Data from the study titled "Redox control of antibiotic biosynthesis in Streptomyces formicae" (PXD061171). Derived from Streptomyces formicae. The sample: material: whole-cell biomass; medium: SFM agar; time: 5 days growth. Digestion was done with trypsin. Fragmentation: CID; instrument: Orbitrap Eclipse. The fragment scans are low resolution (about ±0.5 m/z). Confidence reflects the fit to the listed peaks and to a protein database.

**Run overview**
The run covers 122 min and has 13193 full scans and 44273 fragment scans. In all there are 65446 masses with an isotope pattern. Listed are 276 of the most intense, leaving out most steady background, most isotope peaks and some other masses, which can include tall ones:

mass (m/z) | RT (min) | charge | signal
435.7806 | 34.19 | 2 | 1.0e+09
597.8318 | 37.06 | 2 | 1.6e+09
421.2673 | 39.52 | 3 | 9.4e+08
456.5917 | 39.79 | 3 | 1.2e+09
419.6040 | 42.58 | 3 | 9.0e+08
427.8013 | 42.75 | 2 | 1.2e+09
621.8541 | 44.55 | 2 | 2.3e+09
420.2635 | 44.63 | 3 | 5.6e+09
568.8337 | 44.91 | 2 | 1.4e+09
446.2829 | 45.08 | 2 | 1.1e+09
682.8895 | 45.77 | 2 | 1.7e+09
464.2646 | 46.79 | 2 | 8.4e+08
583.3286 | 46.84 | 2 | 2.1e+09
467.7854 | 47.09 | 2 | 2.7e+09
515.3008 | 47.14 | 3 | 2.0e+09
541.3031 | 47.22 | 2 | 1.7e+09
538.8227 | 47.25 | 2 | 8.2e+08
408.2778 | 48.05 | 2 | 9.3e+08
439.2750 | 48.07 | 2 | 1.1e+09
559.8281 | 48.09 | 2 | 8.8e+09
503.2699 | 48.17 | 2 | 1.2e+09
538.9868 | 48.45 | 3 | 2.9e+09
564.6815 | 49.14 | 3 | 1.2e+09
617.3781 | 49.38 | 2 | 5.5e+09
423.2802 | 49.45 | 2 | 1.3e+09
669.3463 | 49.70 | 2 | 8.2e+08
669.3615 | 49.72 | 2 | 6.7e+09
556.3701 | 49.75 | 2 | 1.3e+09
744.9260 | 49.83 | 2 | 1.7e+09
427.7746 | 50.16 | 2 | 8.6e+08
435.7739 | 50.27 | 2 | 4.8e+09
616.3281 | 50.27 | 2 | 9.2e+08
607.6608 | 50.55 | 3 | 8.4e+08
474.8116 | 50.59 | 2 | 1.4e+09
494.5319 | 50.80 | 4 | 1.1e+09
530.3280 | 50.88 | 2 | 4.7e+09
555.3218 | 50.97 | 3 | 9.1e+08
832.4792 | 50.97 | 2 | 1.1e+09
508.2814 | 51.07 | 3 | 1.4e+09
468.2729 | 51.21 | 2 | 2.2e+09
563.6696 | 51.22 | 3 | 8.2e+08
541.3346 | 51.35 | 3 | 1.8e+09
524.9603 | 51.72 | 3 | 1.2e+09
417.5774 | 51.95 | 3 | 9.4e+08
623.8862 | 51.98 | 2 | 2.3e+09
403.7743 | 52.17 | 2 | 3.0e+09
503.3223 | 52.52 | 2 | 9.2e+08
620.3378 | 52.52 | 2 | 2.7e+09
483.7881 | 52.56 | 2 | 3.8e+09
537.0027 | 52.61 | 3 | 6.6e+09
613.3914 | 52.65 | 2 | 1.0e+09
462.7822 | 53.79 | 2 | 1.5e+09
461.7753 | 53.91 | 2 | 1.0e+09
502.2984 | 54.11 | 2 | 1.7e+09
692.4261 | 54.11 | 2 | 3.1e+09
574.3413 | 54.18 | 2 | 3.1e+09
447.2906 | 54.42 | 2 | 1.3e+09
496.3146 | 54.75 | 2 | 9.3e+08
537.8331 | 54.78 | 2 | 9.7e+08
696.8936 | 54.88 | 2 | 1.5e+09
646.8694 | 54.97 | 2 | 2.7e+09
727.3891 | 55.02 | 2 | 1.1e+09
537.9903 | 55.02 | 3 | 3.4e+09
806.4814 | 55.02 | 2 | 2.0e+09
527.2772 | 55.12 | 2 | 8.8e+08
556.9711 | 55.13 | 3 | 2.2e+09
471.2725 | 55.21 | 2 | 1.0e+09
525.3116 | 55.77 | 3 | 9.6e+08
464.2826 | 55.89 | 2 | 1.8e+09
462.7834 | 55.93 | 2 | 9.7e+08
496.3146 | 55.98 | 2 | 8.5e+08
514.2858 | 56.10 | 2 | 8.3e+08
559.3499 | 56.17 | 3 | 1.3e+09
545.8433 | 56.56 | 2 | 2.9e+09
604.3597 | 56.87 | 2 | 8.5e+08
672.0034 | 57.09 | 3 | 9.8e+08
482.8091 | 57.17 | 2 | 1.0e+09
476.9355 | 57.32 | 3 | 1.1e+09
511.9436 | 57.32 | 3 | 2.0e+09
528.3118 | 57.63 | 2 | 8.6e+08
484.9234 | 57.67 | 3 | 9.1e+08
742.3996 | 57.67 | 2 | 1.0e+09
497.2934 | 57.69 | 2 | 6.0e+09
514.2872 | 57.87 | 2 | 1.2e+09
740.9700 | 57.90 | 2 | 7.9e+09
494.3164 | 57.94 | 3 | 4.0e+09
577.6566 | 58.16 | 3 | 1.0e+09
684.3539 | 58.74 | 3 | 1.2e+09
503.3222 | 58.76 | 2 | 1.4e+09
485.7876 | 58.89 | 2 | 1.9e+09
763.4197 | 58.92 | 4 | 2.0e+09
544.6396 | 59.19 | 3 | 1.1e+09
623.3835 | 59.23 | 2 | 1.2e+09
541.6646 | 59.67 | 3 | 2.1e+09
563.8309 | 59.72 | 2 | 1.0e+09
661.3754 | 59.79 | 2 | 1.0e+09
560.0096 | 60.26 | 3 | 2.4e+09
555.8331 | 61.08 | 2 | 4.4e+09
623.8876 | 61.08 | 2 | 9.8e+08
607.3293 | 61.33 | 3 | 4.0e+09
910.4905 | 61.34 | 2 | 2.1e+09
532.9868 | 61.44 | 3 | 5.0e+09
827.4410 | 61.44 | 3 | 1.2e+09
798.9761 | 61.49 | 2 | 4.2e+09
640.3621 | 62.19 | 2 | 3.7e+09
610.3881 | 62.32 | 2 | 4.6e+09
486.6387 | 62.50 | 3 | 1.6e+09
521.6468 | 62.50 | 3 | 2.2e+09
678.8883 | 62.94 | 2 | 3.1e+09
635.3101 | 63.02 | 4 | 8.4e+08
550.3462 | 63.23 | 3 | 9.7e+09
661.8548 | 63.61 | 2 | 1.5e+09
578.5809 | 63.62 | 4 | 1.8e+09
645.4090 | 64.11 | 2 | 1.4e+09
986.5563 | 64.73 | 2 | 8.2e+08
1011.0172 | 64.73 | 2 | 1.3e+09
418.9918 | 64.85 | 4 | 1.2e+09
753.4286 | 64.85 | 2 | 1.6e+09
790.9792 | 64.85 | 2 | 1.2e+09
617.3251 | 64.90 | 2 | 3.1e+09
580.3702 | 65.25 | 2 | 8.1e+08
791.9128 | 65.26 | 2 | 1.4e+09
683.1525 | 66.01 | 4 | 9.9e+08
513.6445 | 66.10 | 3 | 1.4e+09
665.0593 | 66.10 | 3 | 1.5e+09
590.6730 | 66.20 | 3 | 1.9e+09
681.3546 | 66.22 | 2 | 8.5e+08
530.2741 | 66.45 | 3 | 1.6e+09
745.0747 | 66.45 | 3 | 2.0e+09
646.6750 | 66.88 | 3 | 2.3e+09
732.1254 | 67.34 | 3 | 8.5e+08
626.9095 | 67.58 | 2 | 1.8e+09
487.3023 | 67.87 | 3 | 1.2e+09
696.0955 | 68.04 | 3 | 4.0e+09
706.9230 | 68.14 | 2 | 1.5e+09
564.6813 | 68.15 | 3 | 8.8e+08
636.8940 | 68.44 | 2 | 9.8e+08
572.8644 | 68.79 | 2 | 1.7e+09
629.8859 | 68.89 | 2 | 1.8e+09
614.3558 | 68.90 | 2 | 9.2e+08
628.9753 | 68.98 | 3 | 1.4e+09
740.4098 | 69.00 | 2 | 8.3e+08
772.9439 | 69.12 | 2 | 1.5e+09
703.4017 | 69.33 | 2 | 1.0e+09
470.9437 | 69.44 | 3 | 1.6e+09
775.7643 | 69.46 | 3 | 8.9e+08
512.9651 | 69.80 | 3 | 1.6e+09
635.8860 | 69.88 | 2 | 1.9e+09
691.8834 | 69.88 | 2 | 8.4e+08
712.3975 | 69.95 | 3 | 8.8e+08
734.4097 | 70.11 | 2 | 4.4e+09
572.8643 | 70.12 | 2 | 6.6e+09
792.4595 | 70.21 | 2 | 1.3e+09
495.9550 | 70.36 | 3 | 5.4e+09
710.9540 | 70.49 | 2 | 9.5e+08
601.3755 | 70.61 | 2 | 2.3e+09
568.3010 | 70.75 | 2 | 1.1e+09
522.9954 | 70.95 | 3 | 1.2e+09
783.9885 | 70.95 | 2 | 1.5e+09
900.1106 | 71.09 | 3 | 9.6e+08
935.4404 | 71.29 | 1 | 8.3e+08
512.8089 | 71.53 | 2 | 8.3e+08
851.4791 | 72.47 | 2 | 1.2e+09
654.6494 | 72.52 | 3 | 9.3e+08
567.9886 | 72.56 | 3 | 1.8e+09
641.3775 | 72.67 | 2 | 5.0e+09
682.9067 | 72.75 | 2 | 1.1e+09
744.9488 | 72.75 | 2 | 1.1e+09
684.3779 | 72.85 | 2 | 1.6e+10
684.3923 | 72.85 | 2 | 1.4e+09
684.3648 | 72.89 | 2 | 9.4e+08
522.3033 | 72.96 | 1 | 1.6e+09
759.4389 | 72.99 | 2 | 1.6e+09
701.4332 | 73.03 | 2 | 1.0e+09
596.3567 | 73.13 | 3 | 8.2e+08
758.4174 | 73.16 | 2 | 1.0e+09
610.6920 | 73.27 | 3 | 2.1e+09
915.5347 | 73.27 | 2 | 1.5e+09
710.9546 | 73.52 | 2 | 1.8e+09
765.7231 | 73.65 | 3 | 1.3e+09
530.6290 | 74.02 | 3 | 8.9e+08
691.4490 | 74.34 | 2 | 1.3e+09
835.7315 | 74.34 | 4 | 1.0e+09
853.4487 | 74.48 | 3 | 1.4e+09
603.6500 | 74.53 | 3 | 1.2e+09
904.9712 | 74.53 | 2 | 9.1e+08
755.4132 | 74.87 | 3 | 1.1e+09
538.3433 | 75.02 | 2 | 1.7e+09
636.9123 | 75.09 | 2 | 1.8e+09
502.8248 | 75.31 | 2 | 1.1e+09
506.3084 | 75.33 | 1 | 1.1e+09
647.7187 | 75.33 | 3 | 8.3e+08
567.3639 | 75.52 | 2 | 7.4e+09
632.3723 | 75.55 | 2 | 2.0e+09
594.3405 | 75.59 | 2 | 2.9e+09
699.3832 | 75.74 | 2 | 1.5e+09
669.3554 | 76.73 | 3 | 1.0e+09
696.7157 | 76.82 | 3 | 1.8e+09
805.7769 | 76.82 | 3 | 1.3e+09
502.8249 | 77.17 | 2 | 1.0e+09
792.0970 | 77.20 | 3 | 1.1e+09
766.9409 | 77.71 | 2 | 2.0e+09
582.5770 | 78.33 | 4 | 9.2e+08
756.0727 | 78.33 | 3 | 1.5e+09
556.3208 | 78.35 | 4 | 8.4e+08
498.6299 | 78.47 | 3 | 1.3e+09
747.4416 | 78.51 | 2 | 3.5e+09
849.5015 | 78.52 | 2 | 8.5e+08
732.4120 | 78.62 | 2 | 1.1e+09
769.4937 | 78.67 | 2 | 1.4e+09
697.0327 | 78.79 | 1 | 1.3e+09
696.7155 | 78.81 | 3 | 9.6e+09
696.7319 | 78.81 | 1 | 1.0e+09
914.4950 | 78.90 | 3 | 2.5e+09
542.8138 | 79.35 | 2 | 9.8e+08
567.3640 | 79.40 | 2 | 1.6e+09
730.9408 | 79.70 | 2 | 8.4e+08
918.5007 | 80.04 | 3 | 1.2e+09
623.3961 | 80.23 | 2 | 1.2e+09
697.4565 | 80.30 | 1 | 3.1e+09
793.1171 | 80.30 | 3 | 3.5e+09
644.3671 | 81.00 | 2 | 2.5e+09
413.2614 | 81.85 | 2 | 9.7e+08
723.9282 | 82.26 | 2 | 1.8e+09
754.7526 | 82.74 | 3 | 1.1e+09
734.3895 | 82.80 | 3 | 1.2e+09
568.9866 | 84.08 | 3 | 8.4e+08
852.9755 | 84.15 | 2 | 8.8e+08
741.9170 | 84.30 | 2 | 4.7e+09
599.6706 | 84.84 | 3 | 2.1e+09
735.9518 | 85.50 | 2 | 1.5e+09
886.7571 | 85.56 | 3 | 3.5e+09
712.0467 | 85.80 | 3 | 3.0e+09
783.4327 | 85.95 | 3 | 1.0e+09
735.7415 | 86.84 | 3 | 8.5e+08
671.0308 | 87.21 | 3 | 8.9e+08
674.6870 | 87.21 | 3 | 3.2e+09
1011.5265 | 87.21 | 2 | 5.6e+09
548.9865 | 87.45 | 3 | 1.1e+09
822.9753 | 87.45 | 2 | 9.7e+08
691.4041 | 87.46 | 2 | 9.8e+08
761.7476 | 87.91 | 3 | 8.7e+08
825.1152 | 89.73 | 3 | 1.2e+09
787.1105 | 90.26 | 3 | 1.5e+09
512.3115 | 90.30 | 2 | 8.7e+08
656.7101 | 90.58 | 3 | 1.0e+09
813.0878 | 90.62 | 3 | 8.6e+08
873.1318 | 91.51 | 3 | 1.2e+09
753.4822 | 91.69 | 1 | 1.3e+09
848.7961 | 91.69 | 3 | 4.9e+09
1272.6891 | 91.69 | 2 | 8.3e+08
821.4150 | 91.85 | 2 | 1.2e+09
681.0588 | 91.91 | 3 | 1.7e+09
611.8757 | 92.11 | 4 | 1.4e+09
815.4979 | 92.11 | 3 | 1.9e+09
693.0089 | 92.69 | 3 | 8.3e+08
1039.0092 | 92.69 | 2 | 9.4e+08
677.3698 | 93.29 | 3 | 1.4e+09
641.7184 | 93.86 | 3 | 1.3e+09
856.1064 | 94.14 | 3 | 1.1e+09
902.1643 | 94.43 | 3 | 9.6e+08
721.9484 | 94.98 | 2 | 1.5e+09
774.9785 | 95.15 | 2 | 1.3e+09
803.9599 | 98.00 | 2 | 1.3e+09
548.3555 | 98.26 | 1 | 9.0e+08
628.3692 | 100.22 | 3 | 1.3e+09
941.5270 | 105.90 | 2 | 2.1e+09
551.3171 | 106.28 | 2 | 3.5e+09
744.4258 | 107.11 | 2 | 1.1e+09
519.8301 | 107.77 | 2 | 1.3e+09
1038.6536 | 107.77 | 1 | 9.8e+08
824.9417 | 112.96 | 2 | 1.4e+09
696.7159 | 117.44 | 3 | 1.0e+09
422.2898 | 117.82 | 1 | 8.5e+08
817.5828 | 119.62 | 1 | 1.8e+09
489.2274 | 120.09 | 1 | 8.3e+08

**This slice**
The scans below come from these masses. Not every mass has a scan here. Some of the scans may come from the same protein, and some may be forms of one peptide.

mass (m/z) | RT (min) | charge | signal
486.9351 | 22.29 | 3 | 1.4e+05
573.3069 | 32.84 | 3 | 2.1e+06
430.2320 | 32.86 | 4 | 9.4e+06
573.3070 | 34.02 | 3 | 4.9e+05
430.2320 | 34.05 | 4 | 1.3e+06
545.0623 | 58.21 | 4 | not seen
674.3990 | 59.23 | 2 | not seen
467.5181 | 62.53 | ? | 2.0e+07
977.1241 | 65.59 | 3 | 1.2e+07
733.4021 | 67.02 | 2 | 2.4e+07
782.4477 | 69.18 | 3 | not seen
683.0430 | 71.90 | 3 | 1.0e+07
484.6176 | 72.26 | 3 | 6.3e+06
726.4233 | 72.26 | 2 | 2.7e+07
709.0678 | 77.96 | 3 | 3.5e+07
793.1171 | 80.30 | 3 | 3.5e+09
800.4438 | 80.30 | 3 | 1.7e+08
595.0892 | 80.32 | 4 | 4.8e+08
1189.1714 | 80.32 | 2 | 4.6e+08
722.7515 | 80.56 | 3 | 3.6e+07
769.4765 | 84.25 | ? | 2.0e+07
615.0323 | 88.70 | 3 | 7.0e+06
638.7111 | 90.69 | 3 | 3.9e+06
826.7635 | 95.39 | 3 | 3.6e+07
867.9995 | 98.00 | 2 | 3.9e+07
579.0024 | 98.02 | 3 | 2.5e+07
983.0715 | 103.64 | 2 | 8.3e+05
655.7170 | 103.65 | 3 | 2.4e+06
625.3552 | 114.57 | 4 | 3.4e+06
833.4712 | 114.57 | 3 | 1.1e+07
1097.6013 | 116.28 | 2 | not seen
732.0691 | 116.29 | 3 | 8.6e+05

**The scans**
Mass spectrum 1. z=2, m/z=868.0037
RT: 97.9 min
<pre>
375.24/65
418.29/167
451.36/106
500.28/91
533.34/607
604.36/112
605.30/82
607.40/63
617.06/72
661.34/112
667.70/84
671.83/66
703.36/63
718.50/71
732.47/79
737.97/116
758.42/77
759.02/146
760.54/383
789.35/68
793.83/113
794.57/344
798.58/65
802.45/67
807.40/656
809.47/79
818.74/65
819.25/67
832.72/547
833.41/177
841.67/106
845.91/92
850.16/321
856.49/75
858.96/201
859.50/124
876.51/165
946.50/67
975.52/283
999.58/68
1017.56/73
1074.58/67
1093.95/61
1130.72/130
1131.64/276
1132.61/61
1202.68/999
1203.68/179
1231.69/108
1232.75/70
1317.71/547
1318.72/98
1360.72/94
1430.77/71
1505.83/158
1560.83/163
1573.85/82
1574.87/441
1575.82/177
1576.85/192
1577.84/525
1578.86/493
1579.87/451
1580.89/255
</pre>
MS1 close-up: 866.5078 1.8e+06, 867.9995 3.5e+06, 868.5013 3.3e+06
Possible identities:
1. (+304.21)-LDAGVVSALTELSR (confidence 99%)
Source protein: Uncharacterized protein (KY5_3904c, A0A291QBB4)
Peak annotations: y3 = 375.24 | b1 = 418.29 | b2 = 533.34 | b3 = 604.36 | y5 = 605.30 | b4 = 661.34 | y6 = 718.50 | a5 = 732.47 | b5 = 760.54 | y7 = 789.35 | prec-H2O²⁺ = 858.96 | y8 = 876.51 | b7 = 946.50 | y9 = 975.52 | b8-H2O = 999.58 | b8 = 1017.56 | y10 = 1074.58 | b9 = 1130.72 | y11 = 1131.64 | y11 isotope = 1132.61 | y12 = 1202.68 | y12 isotope = 1203.68 | b10 = 1231.69 | b10 isotope = 1232.75 | y13 = 1317.71 | y13 isotope = 1318.72 | b11 = 1360.72 | b13 = 1560.83

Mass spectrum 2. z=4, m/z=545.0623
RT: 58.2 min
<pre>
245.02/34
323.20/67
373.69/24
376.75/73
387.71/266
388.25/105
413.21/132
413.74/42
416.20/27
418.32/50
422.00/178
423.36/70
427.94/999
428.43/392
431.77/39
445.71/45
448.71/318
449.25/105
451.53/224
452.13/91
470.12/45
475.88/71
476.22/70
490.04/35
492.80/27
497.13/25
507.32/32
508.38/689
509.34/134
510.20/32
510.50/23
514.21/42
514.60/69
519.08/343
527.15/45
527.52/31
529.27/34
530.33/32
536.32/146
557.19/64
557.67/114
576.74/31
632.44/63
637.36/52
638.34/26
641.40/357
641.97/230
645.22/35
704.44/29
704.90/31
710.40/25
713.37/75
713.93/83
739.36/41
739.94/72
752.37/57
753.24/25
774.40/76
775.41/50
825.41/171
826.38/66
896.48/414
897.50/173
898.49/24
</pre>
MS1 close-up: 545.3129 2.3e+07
Possible identities:
1. (+304.21)-IEYDAPK(+304.21)DEGK(+304.21) (confidence 99%)
Source protein: PRC-barrel domain-containing protein (KY5_6535, A0A291QJC0)
Peak annotations: b4²⁺ = 413.21 | b1 = 418.32 | y6³⁺ = 427.94 | b5²⁺ = 448.71 | y1 = 451.53 | y2 = 508.38 | y2 isotope = 509.34 | y3 = 637.36 | y3 isotope = 638.34 | y6²⁺ = 641.40 | b3 = 710.40 | y4 = 752.37 | y4 isotope = 753.24 | b4 = 825.41 | b4 isotope = 826.38 | b5 = 896.48 | b5 isotope = 897.50

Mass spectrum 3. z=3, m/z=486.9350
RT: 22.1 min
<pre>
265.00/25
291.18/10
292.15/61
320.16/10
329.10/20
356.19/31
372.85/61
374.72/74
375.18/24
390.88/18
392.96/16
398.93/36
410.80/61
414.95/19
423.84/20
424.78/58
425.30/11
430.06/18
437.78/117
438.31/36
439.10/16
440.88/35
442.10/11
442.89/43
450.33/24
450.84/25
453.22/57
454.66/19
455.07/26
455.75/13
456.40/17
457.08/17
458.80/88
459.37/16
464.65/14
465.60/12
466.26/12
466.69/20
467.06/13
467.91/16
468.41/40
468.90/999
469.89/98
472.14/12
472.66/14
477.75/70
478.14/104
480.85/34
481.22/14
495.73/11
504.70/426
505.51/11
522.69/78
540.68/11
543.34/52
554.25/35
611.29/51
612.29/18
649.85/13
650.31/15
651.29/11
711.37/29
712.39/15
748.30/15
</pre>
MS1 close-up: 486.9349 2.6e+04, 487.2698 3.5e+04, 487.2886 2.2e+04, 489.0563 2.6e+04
Possible identities:
1. (+304.21)-THPAHGPPANR (confidence 90%)
Source protein: Uncharacterized protein (KY5_3904c, A0A291QBB4)
Peak annotations: y7²⁺ = 374.72 | b5²⁺ = 424.78 | b6²⁺ = 453.22 | y9²⁺ = 458.80 | b2 = 543.34 | y5 = 554.25 | y6 = 611.29 | y6 isotope = 612.29 | b4 = 711.37 | b4 isotope = 712.39

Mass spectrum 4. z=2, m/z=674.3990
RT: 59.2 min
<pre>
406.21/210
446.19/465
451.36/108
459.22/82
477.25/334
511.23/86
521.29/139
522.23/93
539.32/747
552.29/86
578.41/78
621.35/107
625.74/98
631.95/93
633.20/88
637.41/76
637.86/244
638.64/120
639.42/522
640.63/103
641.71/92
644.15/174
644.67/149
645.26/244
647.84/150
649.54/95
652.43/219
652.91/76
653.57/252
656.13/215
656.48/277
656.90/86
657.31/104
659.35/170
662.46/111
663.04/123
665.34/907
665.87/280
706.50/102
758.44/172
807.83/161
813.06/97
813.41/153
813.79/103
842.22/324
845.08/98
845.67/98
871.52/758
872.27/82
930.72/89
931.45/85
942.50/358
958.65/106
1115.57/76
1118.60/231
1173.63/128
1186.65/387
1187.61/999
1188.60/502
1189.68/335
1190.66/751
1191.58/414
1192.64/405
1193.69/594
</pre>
Possible identities:
1. (+304.21)-TAPALLSSGAR (confidence 99%)
Source protein: Assimilatory nitrate reductase large subunit (KY5_2530, A0A291Q7M0)
Peak annotations: b1 = 406.21 | b2-H2O or y5-H2O = 459.22 | y5 or b2 = 477.25 | b4 = 645.26 | prec-H2O²⁺ = 665.34 | b5 = 758.44 | y9 or b6 = 871.52 | y10 = 942.50 | b7 = 958.65 | b10 = 1173.63

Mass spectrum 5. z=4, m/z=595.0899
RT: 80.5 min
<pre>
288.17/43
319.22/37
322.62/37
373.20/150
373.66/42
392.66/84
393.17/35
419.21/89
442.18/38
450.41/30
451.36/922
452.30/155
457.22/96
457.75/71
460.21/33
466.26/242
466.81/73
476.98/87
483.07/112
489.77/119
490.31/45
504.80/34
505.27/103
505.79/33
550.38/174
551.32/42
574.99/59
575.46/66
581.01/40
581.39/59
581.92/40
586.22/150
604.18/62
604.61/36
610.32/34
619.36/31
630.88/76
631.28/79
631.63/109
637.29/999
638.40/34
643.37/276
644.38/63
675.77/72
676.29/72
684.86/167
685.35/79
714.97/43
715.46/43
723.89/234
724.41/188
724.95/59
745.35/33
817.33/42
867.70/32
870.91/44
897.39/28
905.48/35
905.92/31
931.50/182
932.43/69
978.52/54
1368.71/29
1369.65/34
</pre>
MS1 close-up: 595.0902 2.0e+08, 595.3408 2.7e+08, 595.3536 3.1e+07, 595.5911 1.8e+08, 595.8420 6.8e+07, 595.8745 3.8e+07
Possible identities:
1. (+304.21)-NPQTGEPINIPAGFSVK(+304.21) (confidence 99%)
Source protein: DNA-binding protein HU 1 (KY5_3107c, A0A291Q9G9)
Peak annotations: y3²⁺ = 319.22 | b4²⁺ = 373.20 | y4²⁺ = 392.66 | b1 = 419.21 | y1 = 451.36 | y1 isotope = 452.30 | b6²⁺ = 466.26 | y7²⁺ = 505.27 | y2 = 550.38 | y2 isotope = 551.32 | y3 = 637.29 | y3 isotope = 638.40 | b10²⁺ = 684.86 | y11²⁺ = 723.89 | b4 = 745.35 | y14²⁺ = 867.70 | b15-H2O²⁺ = 905.48 | b6 or y15²⁺ = 931.50 | b10 = 1368.71

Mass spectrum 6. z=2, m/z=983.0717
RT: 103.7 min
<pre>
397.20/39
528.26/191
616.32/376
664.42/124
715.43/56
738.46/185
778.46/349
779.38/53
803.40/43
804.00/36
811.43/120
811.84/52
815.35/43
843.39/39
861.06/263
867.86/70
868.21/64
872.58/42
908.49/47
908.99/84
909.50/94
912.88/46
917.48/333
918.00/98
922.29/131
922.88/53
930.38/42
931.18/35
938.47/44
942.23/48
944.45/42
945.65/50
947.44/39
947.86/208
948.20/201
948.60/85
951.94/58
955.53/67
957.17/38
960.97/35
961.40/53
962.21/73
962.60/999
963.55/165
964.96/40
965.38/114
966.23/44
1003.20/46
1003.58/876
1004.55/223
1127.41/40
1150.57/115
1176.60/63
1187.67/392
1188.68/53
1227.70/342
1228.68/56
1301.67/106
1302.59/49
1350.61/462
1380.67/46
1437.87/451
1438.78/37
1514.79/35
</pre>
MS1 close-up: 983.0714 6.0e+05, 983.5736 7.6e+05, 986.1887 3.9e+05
Possible identities:
1. (+304.21)-FVLNPSPPAPLPAEVL (confidence 90%)
Source protein: Ribokinase (rbsK, A0A291QIF6)
Peak annotations: y5 = 528.26 | b3 = 664.42 | y7 = 738.46 | b4 = 778.46 | b4 isotope = 779.38 | b6-H2O = 944.45 | b6-NH3 = 945.65 | b6 = 962.60 | b6 isotope = 963.55 | y10 = 1003.58 | y10 isotope = 1004.55 | y12 = 1187.67 | y12 isotope = 1188.68 | b9 = 1227.70 | b9 isotope = 1228.68 | y13 = 1301.67 | y13 isotope = 1302.59 | b11 = 1437.87 | b11 isotope = 1438.78

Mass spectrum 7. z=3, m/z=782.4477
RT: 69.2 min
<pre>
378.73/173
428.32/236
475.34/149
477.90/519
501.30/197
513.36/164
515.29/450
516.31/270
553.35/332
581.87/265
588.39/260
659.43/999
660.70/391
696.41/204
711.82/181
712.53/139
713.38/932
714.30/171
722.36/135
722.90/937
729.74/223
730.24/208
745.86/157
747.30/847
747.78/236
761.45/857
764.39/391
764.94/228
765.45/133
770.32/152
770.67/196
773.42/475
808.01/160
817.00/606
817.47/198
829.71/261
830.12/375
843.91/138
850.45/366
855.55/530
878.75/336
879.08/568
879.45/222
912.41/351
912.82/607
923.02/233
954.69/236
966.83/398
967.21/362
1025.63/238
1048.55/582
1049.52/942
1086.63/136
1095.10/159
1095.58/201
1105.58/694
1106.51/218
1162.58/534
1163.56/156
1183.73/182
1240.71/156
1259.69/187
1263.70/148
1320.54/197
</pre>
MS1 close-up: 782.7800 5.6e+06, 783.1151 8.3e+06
Possible identities:
1. (+304.21)-AVLAPVVAGTGPSAHPDIAAAR (confidence 99%)
Source protein: Uncharacterized protein (KY5_3904c, A0A291QBB4)
Peak annotations: b2 = 475.34 | y5 = 501.30 | y11²⁺ = 553.35 | y12²⁺ = 581.87 | b3 = 588.39 | b4 = 659.43 | y14²⁺ or b12-H2O²⁺ = 660.70 | y15²⁺ or y7-NH3 = 696.41 | y7 = 713.38 | y7 isotope = 714.30 | y16²⁺ = 745.86 | b15-H2O²⁺ = 808.01 | b15²⁺ = 817.00 | y18²⁺ = 843.91 | y8 = 850.45 | b6 = 855.55 | y19²⁺ = 879.45 | b17²⁺ = 923.02 | b7 = 954.69 | b8 = 1025.63 | y11 = 1105.58 | y11 isotope = 1106.51 | y12 = 1162.58 | y12 isotope = 1163.56 | b10 = 1183.73 | b11 = 1240.71 | y13 = 1263.70 | y14 = 1320.54

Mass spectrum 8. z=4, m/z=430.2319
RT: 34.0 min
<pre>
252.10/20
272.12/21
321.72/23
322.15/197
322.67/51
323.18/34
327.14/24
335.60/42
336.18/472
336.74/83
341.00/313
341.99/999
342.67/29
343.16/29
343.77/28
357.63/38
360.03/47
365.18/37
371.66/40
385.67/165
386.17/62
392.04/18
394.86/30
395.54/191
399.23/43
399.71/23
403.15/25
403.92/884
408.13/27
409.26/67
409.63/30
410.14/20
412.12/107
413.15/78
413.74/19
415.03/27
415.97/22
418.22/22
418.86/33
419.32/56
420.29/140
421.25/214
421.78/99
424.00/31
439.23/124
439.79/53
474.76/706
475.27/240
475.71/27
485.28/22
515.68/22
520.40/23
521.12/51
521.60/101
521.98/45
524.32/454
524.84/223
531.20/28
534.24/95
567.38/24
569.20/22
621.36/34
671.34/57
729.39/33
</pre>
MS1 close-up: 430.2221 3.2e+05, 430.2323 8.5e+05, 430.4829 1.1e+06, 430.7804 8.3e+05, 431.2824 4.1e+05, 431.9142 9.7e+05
Possible identities:
1. (+304.21)-DGGHVAYGAGTRPR (confidence 99%)
Source protein: Uncharacterized protein (KY5_5699, A0A291QGR9)
Peak annotations: y2 = 272.12 | b4²⁺ = 336.18 | b5²⁺ = 385.67 | b1 = 420.29 | b6²⁺ = 421.25 | y8²⁺ = 439.23 | y9²⁺ = 474.76 | y10²⁺ = 524.32 | b3 = 534.24 | b4 = 671.34

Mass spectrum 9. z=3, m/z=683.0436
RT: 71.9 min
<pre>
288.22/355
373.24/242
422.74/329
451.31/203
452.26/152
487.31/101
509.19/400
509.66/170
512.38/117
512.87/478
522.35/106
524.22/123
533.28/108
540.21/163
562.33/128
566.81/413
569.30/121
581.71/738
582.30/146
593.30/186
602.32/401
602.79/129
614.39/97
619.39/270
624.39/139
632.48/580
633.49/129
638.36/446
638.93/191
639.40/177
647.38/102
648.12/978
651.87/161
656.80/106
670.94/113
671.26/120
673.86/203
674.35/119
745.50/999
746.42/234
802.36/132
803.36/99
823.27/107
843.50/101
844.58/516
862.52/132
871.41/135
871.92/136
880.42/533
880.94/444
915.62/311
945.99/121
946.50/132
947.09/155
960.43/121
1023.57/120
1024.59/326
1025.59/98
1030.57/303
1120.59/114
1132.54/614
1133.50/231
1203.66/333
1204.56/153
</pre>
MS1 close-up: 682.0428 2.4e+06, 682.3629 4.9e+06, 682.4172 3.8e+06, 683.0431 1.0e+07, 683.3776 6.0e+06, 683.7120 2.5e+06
Possible identities:
1. (+304.21)-EVVLVADGGTYVHDLR (confidence 99%)
Source protein: Uncharacterized protein (KY5_5699, A0A291QGR9)
Peak annotations: y2 = 288.22 | y9²⁺ = 509.19 | y4-H2O = 522.35 | b2 = 533.28 | y4 = 540.21 | y10²⁺ = 566.81 | y11²⁺ = 602.32 | b3-H2O or b10-H2O²⁺ = 614.39 | b3 = 632.48 | b3 isotope = 633.49 | y5 = 639.40 | y12²⁺ = 651.87 | b4 = 745.50 | b4 isotope = 746.42 | y6 = 802.36 | b13²⁺ = 823.27 | b5 = 844.58 | b14²⁺ = 880.42 | b6 = 915.62 | y8 = 960.43 | b7 = 1030.57 | y10 = 1132.54 | y10 isotope = 1133.50 | y11 = 1203.66 | y11 isotope = 1204.56

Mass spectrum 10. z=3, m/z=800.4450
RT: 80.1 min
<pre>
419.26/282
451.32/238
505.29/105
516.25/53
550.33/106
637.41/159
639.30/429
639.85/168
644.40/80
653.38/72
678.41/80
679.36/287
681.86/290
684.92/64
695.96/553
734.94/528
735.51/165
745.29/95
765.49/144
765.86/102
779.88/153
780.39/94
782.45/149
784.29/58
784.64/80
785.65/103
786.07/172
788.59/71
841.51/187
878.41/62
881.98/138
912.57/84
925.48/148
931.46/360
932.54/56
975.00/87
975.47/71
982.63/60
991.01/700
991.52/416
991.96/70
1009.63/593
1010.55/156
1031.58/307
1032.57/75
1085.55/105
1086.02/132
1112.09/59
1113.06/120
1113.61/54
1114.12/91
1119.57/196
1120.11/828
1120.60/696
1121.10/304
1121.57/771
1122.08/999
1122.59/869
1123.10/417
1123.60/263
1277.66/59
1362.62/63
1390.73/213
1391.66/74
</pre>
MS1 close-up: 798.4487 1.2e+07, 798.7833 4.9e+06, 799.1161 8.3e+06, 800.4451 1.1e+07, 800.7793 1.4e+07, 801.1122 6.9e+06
Possible identities: unknown

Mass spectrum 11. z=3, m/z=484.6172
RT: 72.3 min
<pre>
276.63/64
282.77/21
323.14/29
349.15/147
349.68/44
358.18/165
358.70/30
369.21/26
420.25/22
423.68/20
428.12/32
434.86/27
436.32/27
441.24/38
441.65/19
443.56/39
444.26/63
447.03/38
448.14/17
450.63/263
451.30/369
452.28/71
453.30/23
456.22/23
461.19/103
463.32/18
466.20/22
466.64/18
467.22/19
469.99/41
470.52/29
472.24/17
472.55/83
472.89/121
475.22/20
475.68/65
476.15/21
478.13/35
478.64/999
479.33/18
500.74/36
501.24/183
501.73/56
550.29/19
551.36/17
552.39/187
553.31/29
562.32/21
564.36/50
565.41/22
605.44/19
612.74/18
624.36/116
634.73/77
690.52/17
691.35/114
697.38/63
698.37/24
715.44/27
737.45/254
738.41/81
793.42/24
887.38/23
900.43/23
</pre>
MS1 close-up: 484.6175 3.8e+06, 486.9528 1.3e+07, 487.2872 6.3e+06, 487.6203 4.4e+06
Possible identities:
1. (+304.21)-DFGLYTK(+304.21) (confidence 85%)
2. (+304.21)-M(+15.99)LFTSTK(+304.21) (confidence 10%)
Another sequence also explains some of the peaks.
Peak annotations (top candidate): y3²⁺ = 358.18 | b1 = 420.25 | b5²⁺ = 450.63 | y1 = 451.30 | y1 isotope = 452.28 | prec-H2O³⁺ = 478.64 | b6²⁺ = 501.24 | y2 = 552.39 | y2 isotope = 553.31 | b3 = 624.36 | y3 = 715.44 | b4 = 737.45 | b4 isotope = 738.41 | b5 = 900.43

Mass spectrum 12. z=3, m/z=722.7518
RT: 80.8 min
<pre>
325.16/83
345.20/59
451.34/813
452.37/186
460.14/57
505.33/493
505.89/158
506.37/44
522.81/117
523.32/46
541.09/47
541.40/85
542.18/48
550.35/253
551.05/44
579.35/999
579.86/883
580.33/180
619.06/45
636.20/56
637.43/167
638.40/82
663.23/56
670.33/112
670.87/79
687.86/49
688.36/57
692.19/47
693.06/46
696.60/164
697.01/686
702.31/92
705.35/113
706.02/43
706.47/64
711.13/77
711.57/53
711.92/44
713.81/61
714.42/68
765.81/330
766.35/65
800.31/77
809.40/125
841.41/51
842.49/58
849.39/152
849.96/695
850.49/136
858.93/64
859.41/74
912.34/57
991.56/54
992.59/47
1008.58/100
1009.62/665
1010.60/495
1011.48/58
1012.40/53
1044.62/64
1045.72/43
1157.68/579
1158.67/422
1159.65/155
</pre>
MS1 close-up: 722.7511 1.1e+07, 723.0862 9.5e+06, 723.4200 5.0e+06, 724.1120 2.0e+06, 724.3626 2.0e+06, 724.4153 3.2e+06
Against scan 5, the neutral mass is about 211.10 Da lighter. Recurring here: that scan's y1, y2, y3 and y7²⁺. Shifted by that mass, divided by the ion's charge: scan 5's b10 to 1157.68 (b8 here), b10²⁺ to 579.35 (b8²⁺ here).
Possible identities:
1. (+304.21)-QTGEPINIPAGFSVK(+304.21) (confidence 99%)
Source protein: DNA-binding protein HU 1 (KY5_3107c, A0A291Q9G9)
Peak annotations: y1 = 451.34 | y1 isotope = 452.37 | y7²⁺ = 505.33 | b7²⁺ = 522.81 | y2 = 550.35 | b8²⁺ = 579.35 | y3 = 637.43 | y3 isotope = 638.40 | b4-H2O = 702.31 | b12²⁺ = 765.81 | b13²⁺ = 809.40 | b14-H2O²⁺ = 849.39 | y7-H2O = 991.56 | y7 = 1009.62 | y7 isotope = 1010.60 | b7 = 1044.62 | b7 isotope = 1045.72 | b8 = 1157.68 | b8 isotope = 1158.67

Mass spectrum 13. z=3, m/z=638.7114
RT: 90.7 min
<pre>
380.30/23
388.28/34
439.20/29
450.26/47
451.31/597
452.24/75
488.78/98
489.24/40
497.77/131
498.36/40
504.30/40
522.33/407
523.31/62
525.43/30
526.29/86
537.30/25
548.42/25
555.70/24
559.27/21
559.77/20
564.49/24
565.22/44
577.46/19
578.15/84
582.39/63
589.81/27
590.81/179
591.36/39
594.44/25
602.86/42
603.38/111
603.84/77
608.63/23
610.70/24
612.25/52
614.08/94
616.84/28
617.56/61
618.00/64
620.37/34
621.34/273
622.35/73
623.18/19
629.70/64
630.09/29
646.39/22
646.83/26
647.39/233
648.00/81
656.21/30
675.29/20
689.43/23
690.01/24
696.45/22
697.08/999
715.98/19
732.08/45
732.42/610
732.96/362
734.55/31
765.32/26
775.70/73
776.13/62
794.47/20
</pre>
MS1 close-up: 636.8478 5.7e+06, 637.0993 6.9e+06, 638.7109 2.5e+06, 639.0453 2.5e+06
Possible identities:
1. (+304.21)-AAFAETVGEIVAK(+304.21) (confidence 99%)
Source protein: DNA-binding protein HU 1 (KY5_3107c, A0A291Q9G9)
Peak annotations: y1 = 451.31 | y1 isotope = 452.24 | b7-H2O²⁺ = 488.78 | b7²⁺ = 497.77 | y2 = 522.33 | y2 isotope = 523.31 | b8²⁺ = 526.29 | b9²⁺ = 590.81 | b3 = 594.44 | y3-H2O = 603.38 | y3 = 621.34 | y3 isotope = 622.35 | b10²⁺ or b4-H2O = 647.39 | b11²⁺ = 697.08 | b12²⁺ = 732.42 | b5 = 794.47

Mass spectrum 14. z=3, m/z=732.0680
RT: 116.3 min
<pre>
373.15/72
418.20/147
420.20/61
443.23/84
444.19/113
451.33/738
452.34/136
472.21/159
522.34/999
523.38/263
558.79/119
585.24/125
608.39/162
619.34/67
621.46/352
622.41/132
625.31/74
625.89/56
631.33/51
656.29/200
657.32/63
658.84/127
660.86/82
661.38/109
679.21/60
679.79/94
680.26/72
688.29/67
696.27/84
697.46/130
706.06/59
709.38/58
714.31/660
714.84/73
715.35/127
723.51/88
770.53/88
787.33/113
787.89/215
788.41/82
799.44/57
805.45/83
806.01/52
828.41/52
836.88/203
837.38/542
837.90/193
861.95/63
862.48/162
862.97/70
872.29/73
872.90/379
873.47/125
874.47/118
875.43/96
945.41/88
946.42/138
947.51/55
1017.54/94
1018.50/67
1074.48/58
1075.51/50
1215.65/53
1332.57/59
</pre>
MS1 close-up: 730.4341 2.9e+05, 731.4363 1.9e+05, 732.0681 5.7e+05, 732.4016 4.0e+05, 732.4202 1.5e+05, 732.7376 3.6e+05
Compared with scan 13, the neutral mass is about 280.07 Da heavier. Recurring here: that scan's y1, y2 and y3. Moved by the same mass, divided by the ion's charge: scan 13's b5 to 1074.48 (b11 here), b11²⁺ to 837.38 (b17²⁺ here), b12²⁺ to 872.90 (b18²⁺ here).
Possible identities:
1. DADAVLAAFAETVGEIVAK(+304.21) (confidence 99%)
Source protein: DNA-binding protein HU 1 (KY5_3107c, A0A291Q9G9)
Peak annotations: b4 = 373.15 | a5 = 444.19 | y1 = 451.33 | y1 isotope = 452.34 | b5 = 472.21 | y2 = 522.34 | y2 isotope = 523.38 | b6 = 585.24 | y3 = 621.46 | y3 isotope = 622.41 | y9²⁺ = 625.31 | b7 = 656.29 | y10²⁺ = 661.38 | b8-H2O = 709.38 | b16²⁺ = 787.33 | y13²⁺ = 805.45 | b17²⁺ = 837.38 | y14²⁺ = 862.48 | b18²⁺ = 872.90 | b10 = 945.41 | b11 = 1074.48 | b11 isotope = 1075.51

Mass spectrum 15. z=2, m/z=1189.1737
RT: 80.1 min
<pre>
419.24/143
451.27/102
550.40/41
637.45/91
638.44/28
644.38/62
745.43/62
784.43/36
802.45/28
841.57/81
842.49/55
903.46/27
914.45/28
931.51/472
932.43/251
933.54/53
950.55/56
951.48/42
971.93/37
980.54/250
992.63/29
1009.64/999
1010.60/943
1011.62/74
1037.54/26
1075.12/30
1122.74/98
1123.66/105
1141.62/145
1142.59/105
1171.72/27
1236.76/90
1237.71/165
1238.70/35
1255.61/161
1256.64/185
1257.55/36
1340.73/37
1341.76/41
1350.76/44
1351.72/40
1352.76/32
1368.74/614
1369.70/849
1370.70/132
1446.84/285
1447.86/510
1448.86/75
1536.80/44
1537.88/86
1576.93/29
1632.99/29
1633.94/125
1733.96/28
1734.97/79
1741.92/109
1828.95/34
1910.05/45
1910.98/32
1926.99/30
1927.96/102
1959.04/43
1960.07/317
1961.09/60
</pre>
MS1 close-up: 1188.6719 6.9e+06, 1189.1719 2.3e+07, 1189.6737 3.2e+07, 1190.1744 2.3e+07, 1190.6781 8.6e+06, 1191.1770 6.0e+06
Same neutral mass as scan 5, in a different charge state and at about the same time. Shared peaks include that scan's b1, b4, b10, y1, y2 and y3.
Possible identities:
1. (+304.21)-NPQTGEPINIPAGFSVK(+304.21) (confidence 99%)
Source protein: DNA-binding protein HU 1 (KY5_3107c, A0A291Q9G9)
Peak annotations: b1 = 419.24 | y1 = 451.27 | y2 = 550.40 | y3 = 637.45 | y3 isotope = 638.44 | b3 = 644.38 | b4 = 745.43 | b5 = 802.45 | y5 = 841.57 | y5 isotope = 842.49 | a6 = 903.46 | b6-NH3 = 914.45 | b6 = 931.51 | b6 isotope = 932.43 | y16²⁺ = 980.54 | y7-NH3 = 992.63 | y7 = 1009.64 | y8 = 1122.74 | b8-H2O = 1123.66 | b8 = 1141.62 | b8 isotope = 1142.59 | y9 = 1236.76 | b9-H2O = 1237.71 | b9 = 1255.61 | a10 = 1340.73 | b10-H2O = 1350.76 | b10 = 1368.74 | y11 = 1446.84 | b11-H2O = 1447.86 | b12 = 1536.80 | b13-NH3 = 1576.93 | y13 = 1632.99 | y14 = 1733.96 | b16-NH3 = 1910.05 | b16-NH3 isotope = 1910.98 | b16 = 1926.99 | y16 = 1959.04

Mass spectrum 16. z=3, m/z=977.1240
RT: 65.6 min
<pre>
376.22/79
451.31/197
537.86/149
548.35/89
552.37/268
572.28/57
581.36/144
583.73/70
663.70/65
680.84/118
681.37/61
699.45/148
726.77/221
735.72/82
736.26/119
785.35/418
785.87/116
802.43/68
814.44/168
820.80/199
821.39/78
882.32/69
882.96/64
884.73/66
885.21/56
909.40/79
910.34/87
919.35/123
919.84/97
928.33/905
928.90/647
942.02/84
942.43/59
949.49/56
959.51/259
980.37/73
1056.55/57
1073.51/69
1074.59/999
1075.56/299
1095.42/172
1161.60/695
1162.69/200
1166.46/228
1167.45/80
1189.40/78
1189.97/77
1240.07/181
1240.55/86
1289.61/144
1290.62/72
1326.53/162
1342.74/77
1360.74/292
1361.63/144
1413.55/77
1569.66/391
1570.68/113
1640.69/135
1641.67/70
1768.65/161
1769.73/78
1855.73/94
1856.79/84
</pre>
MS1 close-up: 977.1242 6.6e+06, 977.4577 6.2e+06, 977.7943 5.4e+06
Possible identities:
1. (+304.21)-AC(+57.02)GSGGDADAC(+57.02)SGVAQSPYDFTK(+304.21) (confidence 99%)
Source protein: Chitinase (KY5_6899, A0A291QK63)
Peak annotations: b1 = 376.22 | y1 = 451.31 | y6²⁺ = 537.86 | b9²⁺ = 548.35 | y2 = 552.37 | y7²⁺ = 581.36 | b10²⁺ = 583.73 | b11²⁺ = 663.70 | y9²⁺ = 680.84 | y3 = 699.45 | b13-H2O²⁺ = 726.77 | b13²⁺ = 736.26 | b14²⁺ = 785.35 | y12²⁺ = 802.43 | y4 = 814.44 | b15²⁺ = 820.80 | y13²⁺ = 882.32 | b16²⁺ = 884.73 | b7 = 909.40 | b17-H2O²⁺ = 919.35 | b17²⁺ = 928.33 | y5-H2O = 959.51 | b8 = 980.37 | y6-H2O = 1056.55 | y6 = 1074.59 | y6 isotope = 1075.56 | b9 = 1095.42 | y7 = 1161.60 | y7 isotope = 1162.69 | b10 = 1166.46 | b10 isotope = 1167.45 | b21²⁺ = 1189.40 | b22²⁺ = 1240.07 | y8 = 1289.61 | y8 isotope = 1290.62 | b11 = 1326.53 | y9-H2O = 1342.74 | y9 = 1360.74 | y9 isotope = 1361.63 | b12 = 1413.55 | b14 = 1569.66 | b14 isotope = 1570.68 | b15 = 1640.69 | b15 isotope = 1641.67 | b16 = 1768.65 | b16 isotope = 1769.73 | b17 = 1855.73 | b17 isotope = 1856.79

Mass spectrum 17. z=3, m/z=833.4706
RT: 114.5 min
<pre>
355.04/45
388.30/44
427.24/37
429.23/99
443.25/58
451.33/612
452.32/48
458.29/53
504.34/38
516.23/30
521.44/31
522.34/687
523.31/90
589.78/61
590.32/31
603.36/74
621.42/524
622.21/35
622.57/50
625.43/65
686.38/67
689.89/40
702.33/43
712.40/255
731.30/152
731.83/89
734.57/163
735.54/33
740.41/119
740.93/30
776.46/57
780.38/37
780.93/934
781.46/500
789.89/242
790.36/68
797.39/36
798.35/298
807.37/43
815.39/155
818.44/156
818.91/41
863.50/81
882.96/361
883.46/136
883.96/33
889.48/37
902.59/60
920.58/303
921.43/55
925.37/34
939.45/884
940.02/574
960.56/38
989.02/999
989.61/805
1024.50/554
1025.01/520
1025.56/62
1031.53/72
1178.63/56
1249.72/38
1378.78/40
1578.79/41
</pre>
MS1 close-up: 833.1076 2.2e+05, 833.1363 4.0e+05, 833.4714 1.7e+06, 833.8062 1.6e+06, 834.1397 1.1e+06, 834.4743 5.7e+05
Relative to scan 14, this peptide measures about 304.21 Da heavier. The peaks in common include scan 14's y1, y2 and y3. Moved by the same mass, divided by the ion's charge: scan 14's b5 to 776.46, b6 to 889.48, b7 to 960.56, b11 to 1378.78, b16²⁺ to 939.45.
Possible identities:
1. (+304.21)-DADAVLAAFAETVGEIVAK(+304.21) (confidence 99%)
Source protein: DNA-binding protein HU 1 (KY5_3107c, A0A291Q9G9)
Peak annotations: y1 = 451.33 | y1 isotope = 452.32 | y2-H2O = 504.34 | y2 = 522.34 | y2 isotope = 523.31 | b9²⁺ = 589.78 | y3-H2O = 603.36 | y3 = 621.42 | b11²⁺ = 689.89 | b12-H2O²⁺ = 731.30 | y4 or y11²⁺ = 734.57 | b12²⁺ = 740.41 | b5 = 776.46 | b13-H2O²⁺ = 780.93 | b13²⁺ = 789.89 | b14²⁺ = 818.44 | y5 = 863.50 | b15²⁺ = 882.96 | b6 = 889.48 | y6 = 920.58 | y6 isotope = 921.43 | b16²⁺ = 939.45 | b7 = 960.56 | b17²⁺ = 989.02 | b18²⁺ = 1024.50 | b8 = 1031.53 | b9 = 1178.63 | b11 = 1378.78 | b13 = 1578.79

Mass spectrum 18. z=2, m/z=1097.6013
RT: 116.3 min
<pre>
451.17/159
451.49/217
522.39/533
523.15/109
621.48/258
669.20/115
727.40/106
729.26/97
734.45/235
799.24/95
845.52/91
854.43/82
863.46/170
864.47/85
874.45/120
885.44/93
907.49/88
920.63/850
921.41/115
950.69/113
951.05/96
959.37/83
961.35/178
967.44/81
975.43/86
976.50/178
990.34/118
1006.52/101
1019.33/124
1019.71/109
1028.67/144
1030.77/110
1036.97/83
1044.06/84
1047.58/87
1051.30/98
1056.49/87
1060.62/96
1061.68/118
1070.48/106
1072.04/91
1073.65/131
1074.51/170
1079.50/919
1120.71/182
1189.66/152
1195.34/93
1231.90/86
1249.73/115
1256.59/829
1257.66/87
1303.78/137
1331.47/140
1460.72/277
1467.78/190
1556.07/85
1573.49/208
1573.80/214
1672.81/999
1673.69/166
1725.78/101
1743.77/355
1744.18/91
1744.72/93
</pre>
Same neutral mass as scan 14, at another charge and at about the same time. The peaks in common include that scan's b11, y1, y2 and y3.
Possible identities:
1. DADAVLAAFAETVGEIVAK(+304.21) (confidence 99%)
Source protein: DNA-binding protein HU 1 (KY5_3107c, A0A291Q9G9)
Peak annotations: y1 = 451.49 | y2 = 522.39 | y3 = 621.48 | b8 = 727.40 | y4 = 734.45 | y5-H2O = 845.52 | y5 = 863.46 | y5 isotope = 864.47 | b9 = 874.45 | y6 = 920.63 | y7 = 1019.71 | b11-H2O = 1056.49 | b11 = 1074.51 | y8 = 1120.71 | y9 = 1249.73 | b13-H2O = 1256.59 | b13-H2O isotope = 1257.66 | y10-NH3 or a14 = 1303.78 | b14 = 1331.47 | b15 = 1460.72 | y11 = 1467.78 | b16 = 1573.80 | b17 = 1672.81 | b17 isotope = 1673.69 | b18-H2O = 1725.78 | b18 = 1743.77

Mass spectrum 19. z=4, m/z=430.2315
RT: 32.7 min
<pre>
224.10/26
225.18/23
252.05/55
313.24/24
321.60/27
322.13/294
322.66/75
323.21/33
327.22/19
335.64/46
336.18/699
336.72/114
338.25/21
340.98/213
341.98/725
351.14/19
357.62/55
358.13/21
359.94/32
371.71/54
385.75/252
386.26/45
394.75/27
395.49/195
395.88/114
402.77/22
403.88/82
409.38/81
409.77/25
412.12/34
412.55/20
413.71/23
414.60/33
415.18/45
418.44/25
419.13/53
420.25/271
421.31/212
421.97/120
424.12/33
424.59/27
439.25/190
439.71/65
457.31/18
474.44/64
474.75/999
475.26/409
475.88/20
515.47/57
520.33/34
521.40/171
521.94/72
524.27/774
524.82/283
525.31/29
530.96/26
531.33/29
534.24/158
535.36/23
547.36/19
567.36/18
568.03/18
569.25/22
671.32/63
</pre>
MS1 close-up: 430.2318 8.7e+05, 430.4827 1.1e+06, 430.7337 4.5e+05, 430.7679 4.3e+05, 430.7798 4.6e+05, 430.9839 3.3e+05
Same precursor as scan 8. Recurring here: scan 8's b1, b3, b4, b4²⁺, b5²⁺, y8²⁺, y9²⁺ and y10²⁺.
Possible identities:
1. (+304.21)-DGGHVAYGAGTRPR (confidence 99%)
Source protein: Uncharacterized protein (KY5_5699, A0A291QGR9)
Peak annotations: b4²⁺ = 336.18 | b5²⁺ = 385.75 | y11³⁺ = 395.88 | b1 = 420.25 | y8²⁺ = 439.25 | y9²⁺ = 474.75 | y10²⁺ = 524.27 | b3 = 534.24 | b3 isotope = 535.36 | b4 = 671.32

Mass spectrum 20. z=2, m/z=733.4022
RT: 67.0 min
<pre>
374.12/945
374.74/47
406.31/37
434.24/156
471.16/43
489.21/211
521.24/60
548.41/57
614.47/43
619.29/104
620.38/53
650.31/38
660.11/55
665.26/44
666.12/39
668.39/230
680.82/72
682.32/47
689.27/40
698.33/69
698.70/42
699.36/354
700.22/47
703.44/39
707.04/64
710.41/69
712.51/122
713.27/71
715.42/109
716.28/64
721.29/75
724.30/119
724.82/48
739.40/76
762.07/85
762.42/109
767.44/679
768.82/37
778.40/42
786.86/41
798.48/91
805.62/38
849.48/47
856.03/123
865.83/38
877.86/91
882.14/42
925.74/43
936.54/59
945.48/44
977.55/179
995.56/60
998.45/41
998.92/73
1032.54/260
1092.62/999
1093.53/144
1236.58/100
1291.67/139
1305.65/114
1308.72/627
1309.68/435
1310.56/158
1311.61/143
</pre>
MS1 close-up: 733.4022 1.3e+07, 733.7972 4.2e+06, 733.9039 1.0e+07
Possible identities:
1. (+304.21)-ESFVPLDGAAR (confidence 99%)
Source protein: PRC-barrel domain-containing protein (KY5_6535, A0A291QJC0)
Peak annotations: y4 = 374.12 | a1 = 406.31 | b1 = 434.24 | y5-H2O = 471.16 | y5 = 489.21 | b2 = 521.24 | b3-H2O = 650.31 | b3 = 668.39 | y7-NH3 = 682.32 | y7 = 699.36 | y7 isotope = 700.22 | prec-H2O²⁺ = 724.30 | a4 = 739.40 | b4 = 767.44 | y8 = 798.48 | y9 = 945.48 | b6 = 977.55 | y10 = 1032.54 | b7 = 1092.62 | b7 isotope = 1093.53 | b10 = 1291.67

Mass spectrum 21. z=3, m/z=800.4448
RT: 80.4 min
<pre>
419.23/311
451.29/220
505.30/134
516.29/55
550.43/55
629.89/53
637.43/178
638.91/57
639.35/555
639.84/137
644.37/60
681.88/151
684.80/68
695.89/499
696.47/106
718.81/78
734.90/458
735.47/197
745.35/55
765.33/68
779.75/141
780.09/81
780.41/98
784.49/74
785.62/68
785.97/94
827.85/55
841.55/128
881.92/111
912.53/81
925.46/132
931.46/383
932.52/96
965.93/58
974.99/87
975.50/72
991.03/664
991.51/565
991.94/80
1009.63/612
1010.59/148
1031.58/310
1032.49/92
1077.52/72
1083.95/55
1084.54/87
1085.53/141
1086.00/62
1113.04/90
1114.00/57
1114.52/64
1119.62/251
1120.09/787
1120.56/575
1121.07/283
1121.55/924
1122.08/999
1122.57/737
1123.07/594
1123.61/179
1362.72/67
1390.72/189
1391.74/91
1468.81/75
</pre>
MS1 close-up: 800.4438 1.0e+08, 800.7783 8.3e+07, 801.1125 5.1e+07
Possible identities: none found

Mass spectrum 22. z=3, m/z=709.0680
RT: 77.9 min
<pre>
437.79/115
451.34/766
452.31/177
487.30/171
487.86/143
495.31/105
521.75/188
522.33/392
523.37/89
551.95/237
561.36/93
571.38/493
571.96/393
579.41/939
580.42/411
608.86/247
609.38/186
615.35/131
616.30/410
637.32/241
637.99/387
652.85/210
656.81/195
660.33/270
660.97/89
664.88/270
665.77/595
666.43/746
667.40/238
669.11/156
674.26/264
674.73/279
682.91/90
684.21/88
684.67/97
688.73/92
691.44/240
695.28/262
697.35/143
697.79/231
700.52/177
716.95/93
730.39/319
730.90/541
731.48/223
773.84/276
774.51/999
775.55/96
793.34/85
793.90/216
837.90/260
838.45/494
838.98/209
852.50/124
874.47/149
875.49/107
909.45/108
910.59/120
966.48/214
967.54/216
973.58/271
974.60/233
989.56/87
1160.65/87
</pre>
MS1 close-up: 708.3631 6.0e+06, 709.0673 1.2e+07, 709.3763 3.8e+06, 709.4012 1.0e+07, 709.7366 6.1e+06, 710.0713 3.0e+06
Possible identities:
1. (+304.21)-GAGGDIVVSVGGWSGAK(+304.21) (confidence 99%)
Source protein: Chitinase (KY5_6899, A0A291QK63)
Peak annotations: y1 = 451.34 | y1 isotope = 452.31 | b8²⁺ = 487.30 | y2 = 522.33 | y2 isotope = 523.37 | y3-H2O = 561.36 | b10-H2O²⁺ = 571.38 | y3 = 579.41 | b11²⁺ = 608.86 | b12²⁺ = 637.32 | y4 = 666.43 | y4 isotope = 667.40 | b13²⁺ = 730.39 | b14²⁺ = 773.84 | b16²⁺ or y15-H2O²⁺ = 837.90 | y5 = 852.50 | b7 = 874.47 | b7 isotope = 875.49 | y6 = 909.45 | y7 = 966.48 | b8 = 973.58

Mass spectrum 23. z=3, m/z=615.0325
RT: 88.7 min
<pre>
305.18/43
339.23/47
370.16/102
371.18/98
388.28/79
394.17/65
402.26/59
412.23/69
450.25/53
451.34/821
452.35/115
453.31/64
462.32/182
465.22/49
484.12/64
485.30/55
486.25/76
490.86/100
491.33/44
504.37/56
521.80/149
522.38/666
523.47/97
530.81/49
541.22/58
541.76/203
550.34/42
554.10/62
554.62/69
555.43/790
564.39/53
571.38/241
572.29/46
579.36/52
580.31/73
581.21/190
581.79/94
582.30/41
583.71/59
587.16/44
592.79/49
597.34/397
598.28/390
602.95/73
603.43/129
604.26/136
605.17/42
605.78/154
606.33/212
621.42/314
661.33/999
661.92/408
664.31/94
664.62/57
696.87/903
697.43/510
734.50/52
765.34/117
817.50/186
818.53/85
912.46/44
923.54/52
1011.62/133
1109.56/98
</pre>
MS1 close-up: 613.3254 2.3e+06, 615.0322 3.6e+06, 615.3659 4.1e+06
Against scan 13, the neutral mass is about 71.04 Da lighter. Shared peaks include that scan's y1, y2 and y3. Shifted by that mass, divided by the ion's charge: scan 13's b7²⁺ to 462.32 (b6²⁺ here), b8²⁺ to 490.86 (b7²⁺ here), b9²⁺ to 555.43 (b8²⁺ here), b12²⁺ to 696.87 (b11²⁺ here).
Possible identities:
1. (+304.21)-AFAETVGEIVAK(+304.21) (confidence 99%)
Source protein: DNA-binding protein HU 1 (KY5_3107c, A0A291Q9G9)
Peak annotations: y1 = 451.34 | y1 isotope = 452.35 | b6²⁺ = 462.32 | b7²⁺ = 490.86 | y2-H2O = 504.37 | y2 = 522.38 | b8²⁺ = 555.43 | y3 = 621.42 | b10²⁺ or y10²⁺ = 661.33 | b11²⁺ = 696.87 | b6 = 923.54 | b8 = 1109.56

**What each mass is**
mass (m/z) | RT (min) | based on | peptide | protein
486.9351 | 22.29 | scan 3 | (+304.21)-THPAHGPPANR | Uncharacterized protein (A0A291QBB4)
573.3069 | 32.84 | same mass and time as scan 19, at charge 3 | (+304.21)-DGGHVAYGAGTRPR | Uncharacterized protein (A0A291QGR9)
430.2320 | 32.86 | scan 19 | (+304.21)-DGGHVAYGAGTRPR | Uncharacterized protein (A0A291QGR9)
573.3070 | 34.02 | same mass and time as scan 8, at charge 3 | (+304.21)-DGGHVAYGAGTRPR | Uncharacterized protein (A0A291QGR9)
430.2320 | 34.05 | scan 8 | (+304.21)-DGGHVAYGAGTRPR | Uncharacterized protein (A0A291QGR9)
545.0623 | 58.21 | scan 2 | (+304.21)-IEYDAPK(+304.21)DEGK(+304.21) | PRC-barrel domain-containing protein (A0A291QJC0)
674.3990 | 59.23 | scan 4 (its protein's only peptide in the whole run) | (+304.21)-TAPALLSSGAR | Assimilatory nitrate reductase large subunit (A0A291Q7M0) (rests on one peptide)
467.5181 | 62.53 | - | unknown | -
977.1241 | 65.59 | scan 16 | (+304.21)-AC(+57.02)GSGGDADAC(+57.02)SGVAQSPYDFTK(+304.21) | Chitinase (A0A291QK63)
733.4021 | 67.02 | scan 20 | (+304.21)-ESFVPLDGAAR | PRC-barrel domain-containing protein (A0A291QJC0)
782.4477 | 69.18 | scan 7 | (+304.21)-AVLAPVVAGTGPSAHPDIAAAR | Uncharacterized protein (A0A291QBB4)
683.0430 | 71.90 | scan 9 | (+304.21)-EVVLVADGGTYVHDLR | Uncharacterized protein (A0A291QGR9)
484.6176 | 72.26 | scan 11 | (+304.21)-DFGLYTK(+304.21) | -
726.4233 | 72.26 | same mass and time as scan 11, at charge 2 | (+304.21)-DFGLYTK(+304.21) | -
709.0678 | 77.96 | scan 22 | (+304.21)-GAGGDIVVSVGGWSGAK(+304.21) | Chitinase (A0A291QK63)
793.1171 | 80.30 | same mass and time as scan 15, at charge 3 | (+304.21)-NPQTGEPINIPAGFSVK(+304.21) | DNA-binding protein HU 1 (A0A291Q9G9)
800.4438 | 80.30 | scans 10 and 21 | unknown | -
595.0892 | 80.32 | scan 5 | (+304.21)-NPQTGEPINIPAGFSVK(+304.21) | DNA-binding protein HU 1 (A0A291Q9G9)
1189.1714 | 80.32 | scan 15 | (+304.21)-NPQTGEPINIPAGFSVK(+304.21) | DNA-binding protein HU 1 (A0A291Q9G9)
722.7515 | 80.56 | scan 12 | (+304.21)-QTGEPINIPAGFSVK(+304.21) | DNA-binding protein HU 1 (A0A291Q9G9)
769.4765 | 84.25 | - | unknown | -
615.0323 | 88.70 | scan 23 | (+304.21)-AFAETVGEIVAK(+304.21) | DNA-binding protein HU 1 (A0A291Q9G9)
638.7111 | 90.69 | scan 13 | (+304.21)-AAFAETVGEIVAK(+304.21) | DNA-binding protein HU 1 (A0A291Q9G9)
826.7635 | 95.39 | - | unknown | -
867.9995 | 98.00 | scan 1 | (+304.21)-LDAGVVSALTELSR | Uncharacterized protein (A0A291QBB4)
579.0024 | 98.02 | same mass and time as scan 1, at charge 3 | (+304.21)-LDAGVVSALTELSR | Uncharacterized protein (A0A291QBB4)
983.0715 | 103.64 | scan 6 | (+304.21)-FVLNPSPPAPLPAEVL | rbsK
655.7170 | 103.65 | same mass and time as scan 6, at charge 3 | (+304.21)-FVLNPSPPAPLPAEVL | rbsK
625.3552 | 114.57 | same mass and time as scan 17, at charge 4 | (+304.21)-DADAVLAAFAETVGEIVAK(+304.21) | DNA-binding protein HU 1 (A0A291Q9G9)
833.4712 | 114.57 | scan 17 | (+304.21)-DADAVLAAFAETVGEIVAK(+304.21) | DNA-binding protein HU 1 (A0A291Q9G9)
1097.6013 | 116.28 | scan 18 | DADAVLAAFAETVGEIVAK(+304.21) | DNA-binding protein HU 1 (A0A291Q9G9)
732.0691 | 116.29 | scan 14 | DADAVLAAFAETVGEIVAK(+304.21) | DNA-binding protein HU 1 (A0A291Q9G9)

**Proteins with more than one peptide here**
- Scans 1, 3 and 7: 3 peptides of Uncharacterized protein (KY5_3904c, A0A291QBB4). These scans cover residues 131-141, 190-211 and 313-326 of its 601 residues.
- Scans 2 and 20: 2 peptides of PRC-barrel domain-containing protein (KY5_6535, A0A291QJC0). These scans cover residues 55-65 and 285-295 of its 313 residues.
- Scans 5, 12, 13, 14, 15, 17, 18 and 23: 5 peptides of DNA-binding protein HU 1 (KY5_3107c, A0A291Q9G9). These scans cover residues 20-38 and 63-79 of its 93 residues.
- Scans 8, 9 and 19: 2 peptides of Uncharacterized protein (KY5_5699, A0A291QGR9). These scans cover residues 153-166 and 249-264 of its 357 residues.
- Scans 16 and 22: 2 peptides of Chitinase (KY5_6899, A0A291QK63). These scans cover residues 118-134 and 317-339 of its 346 residues.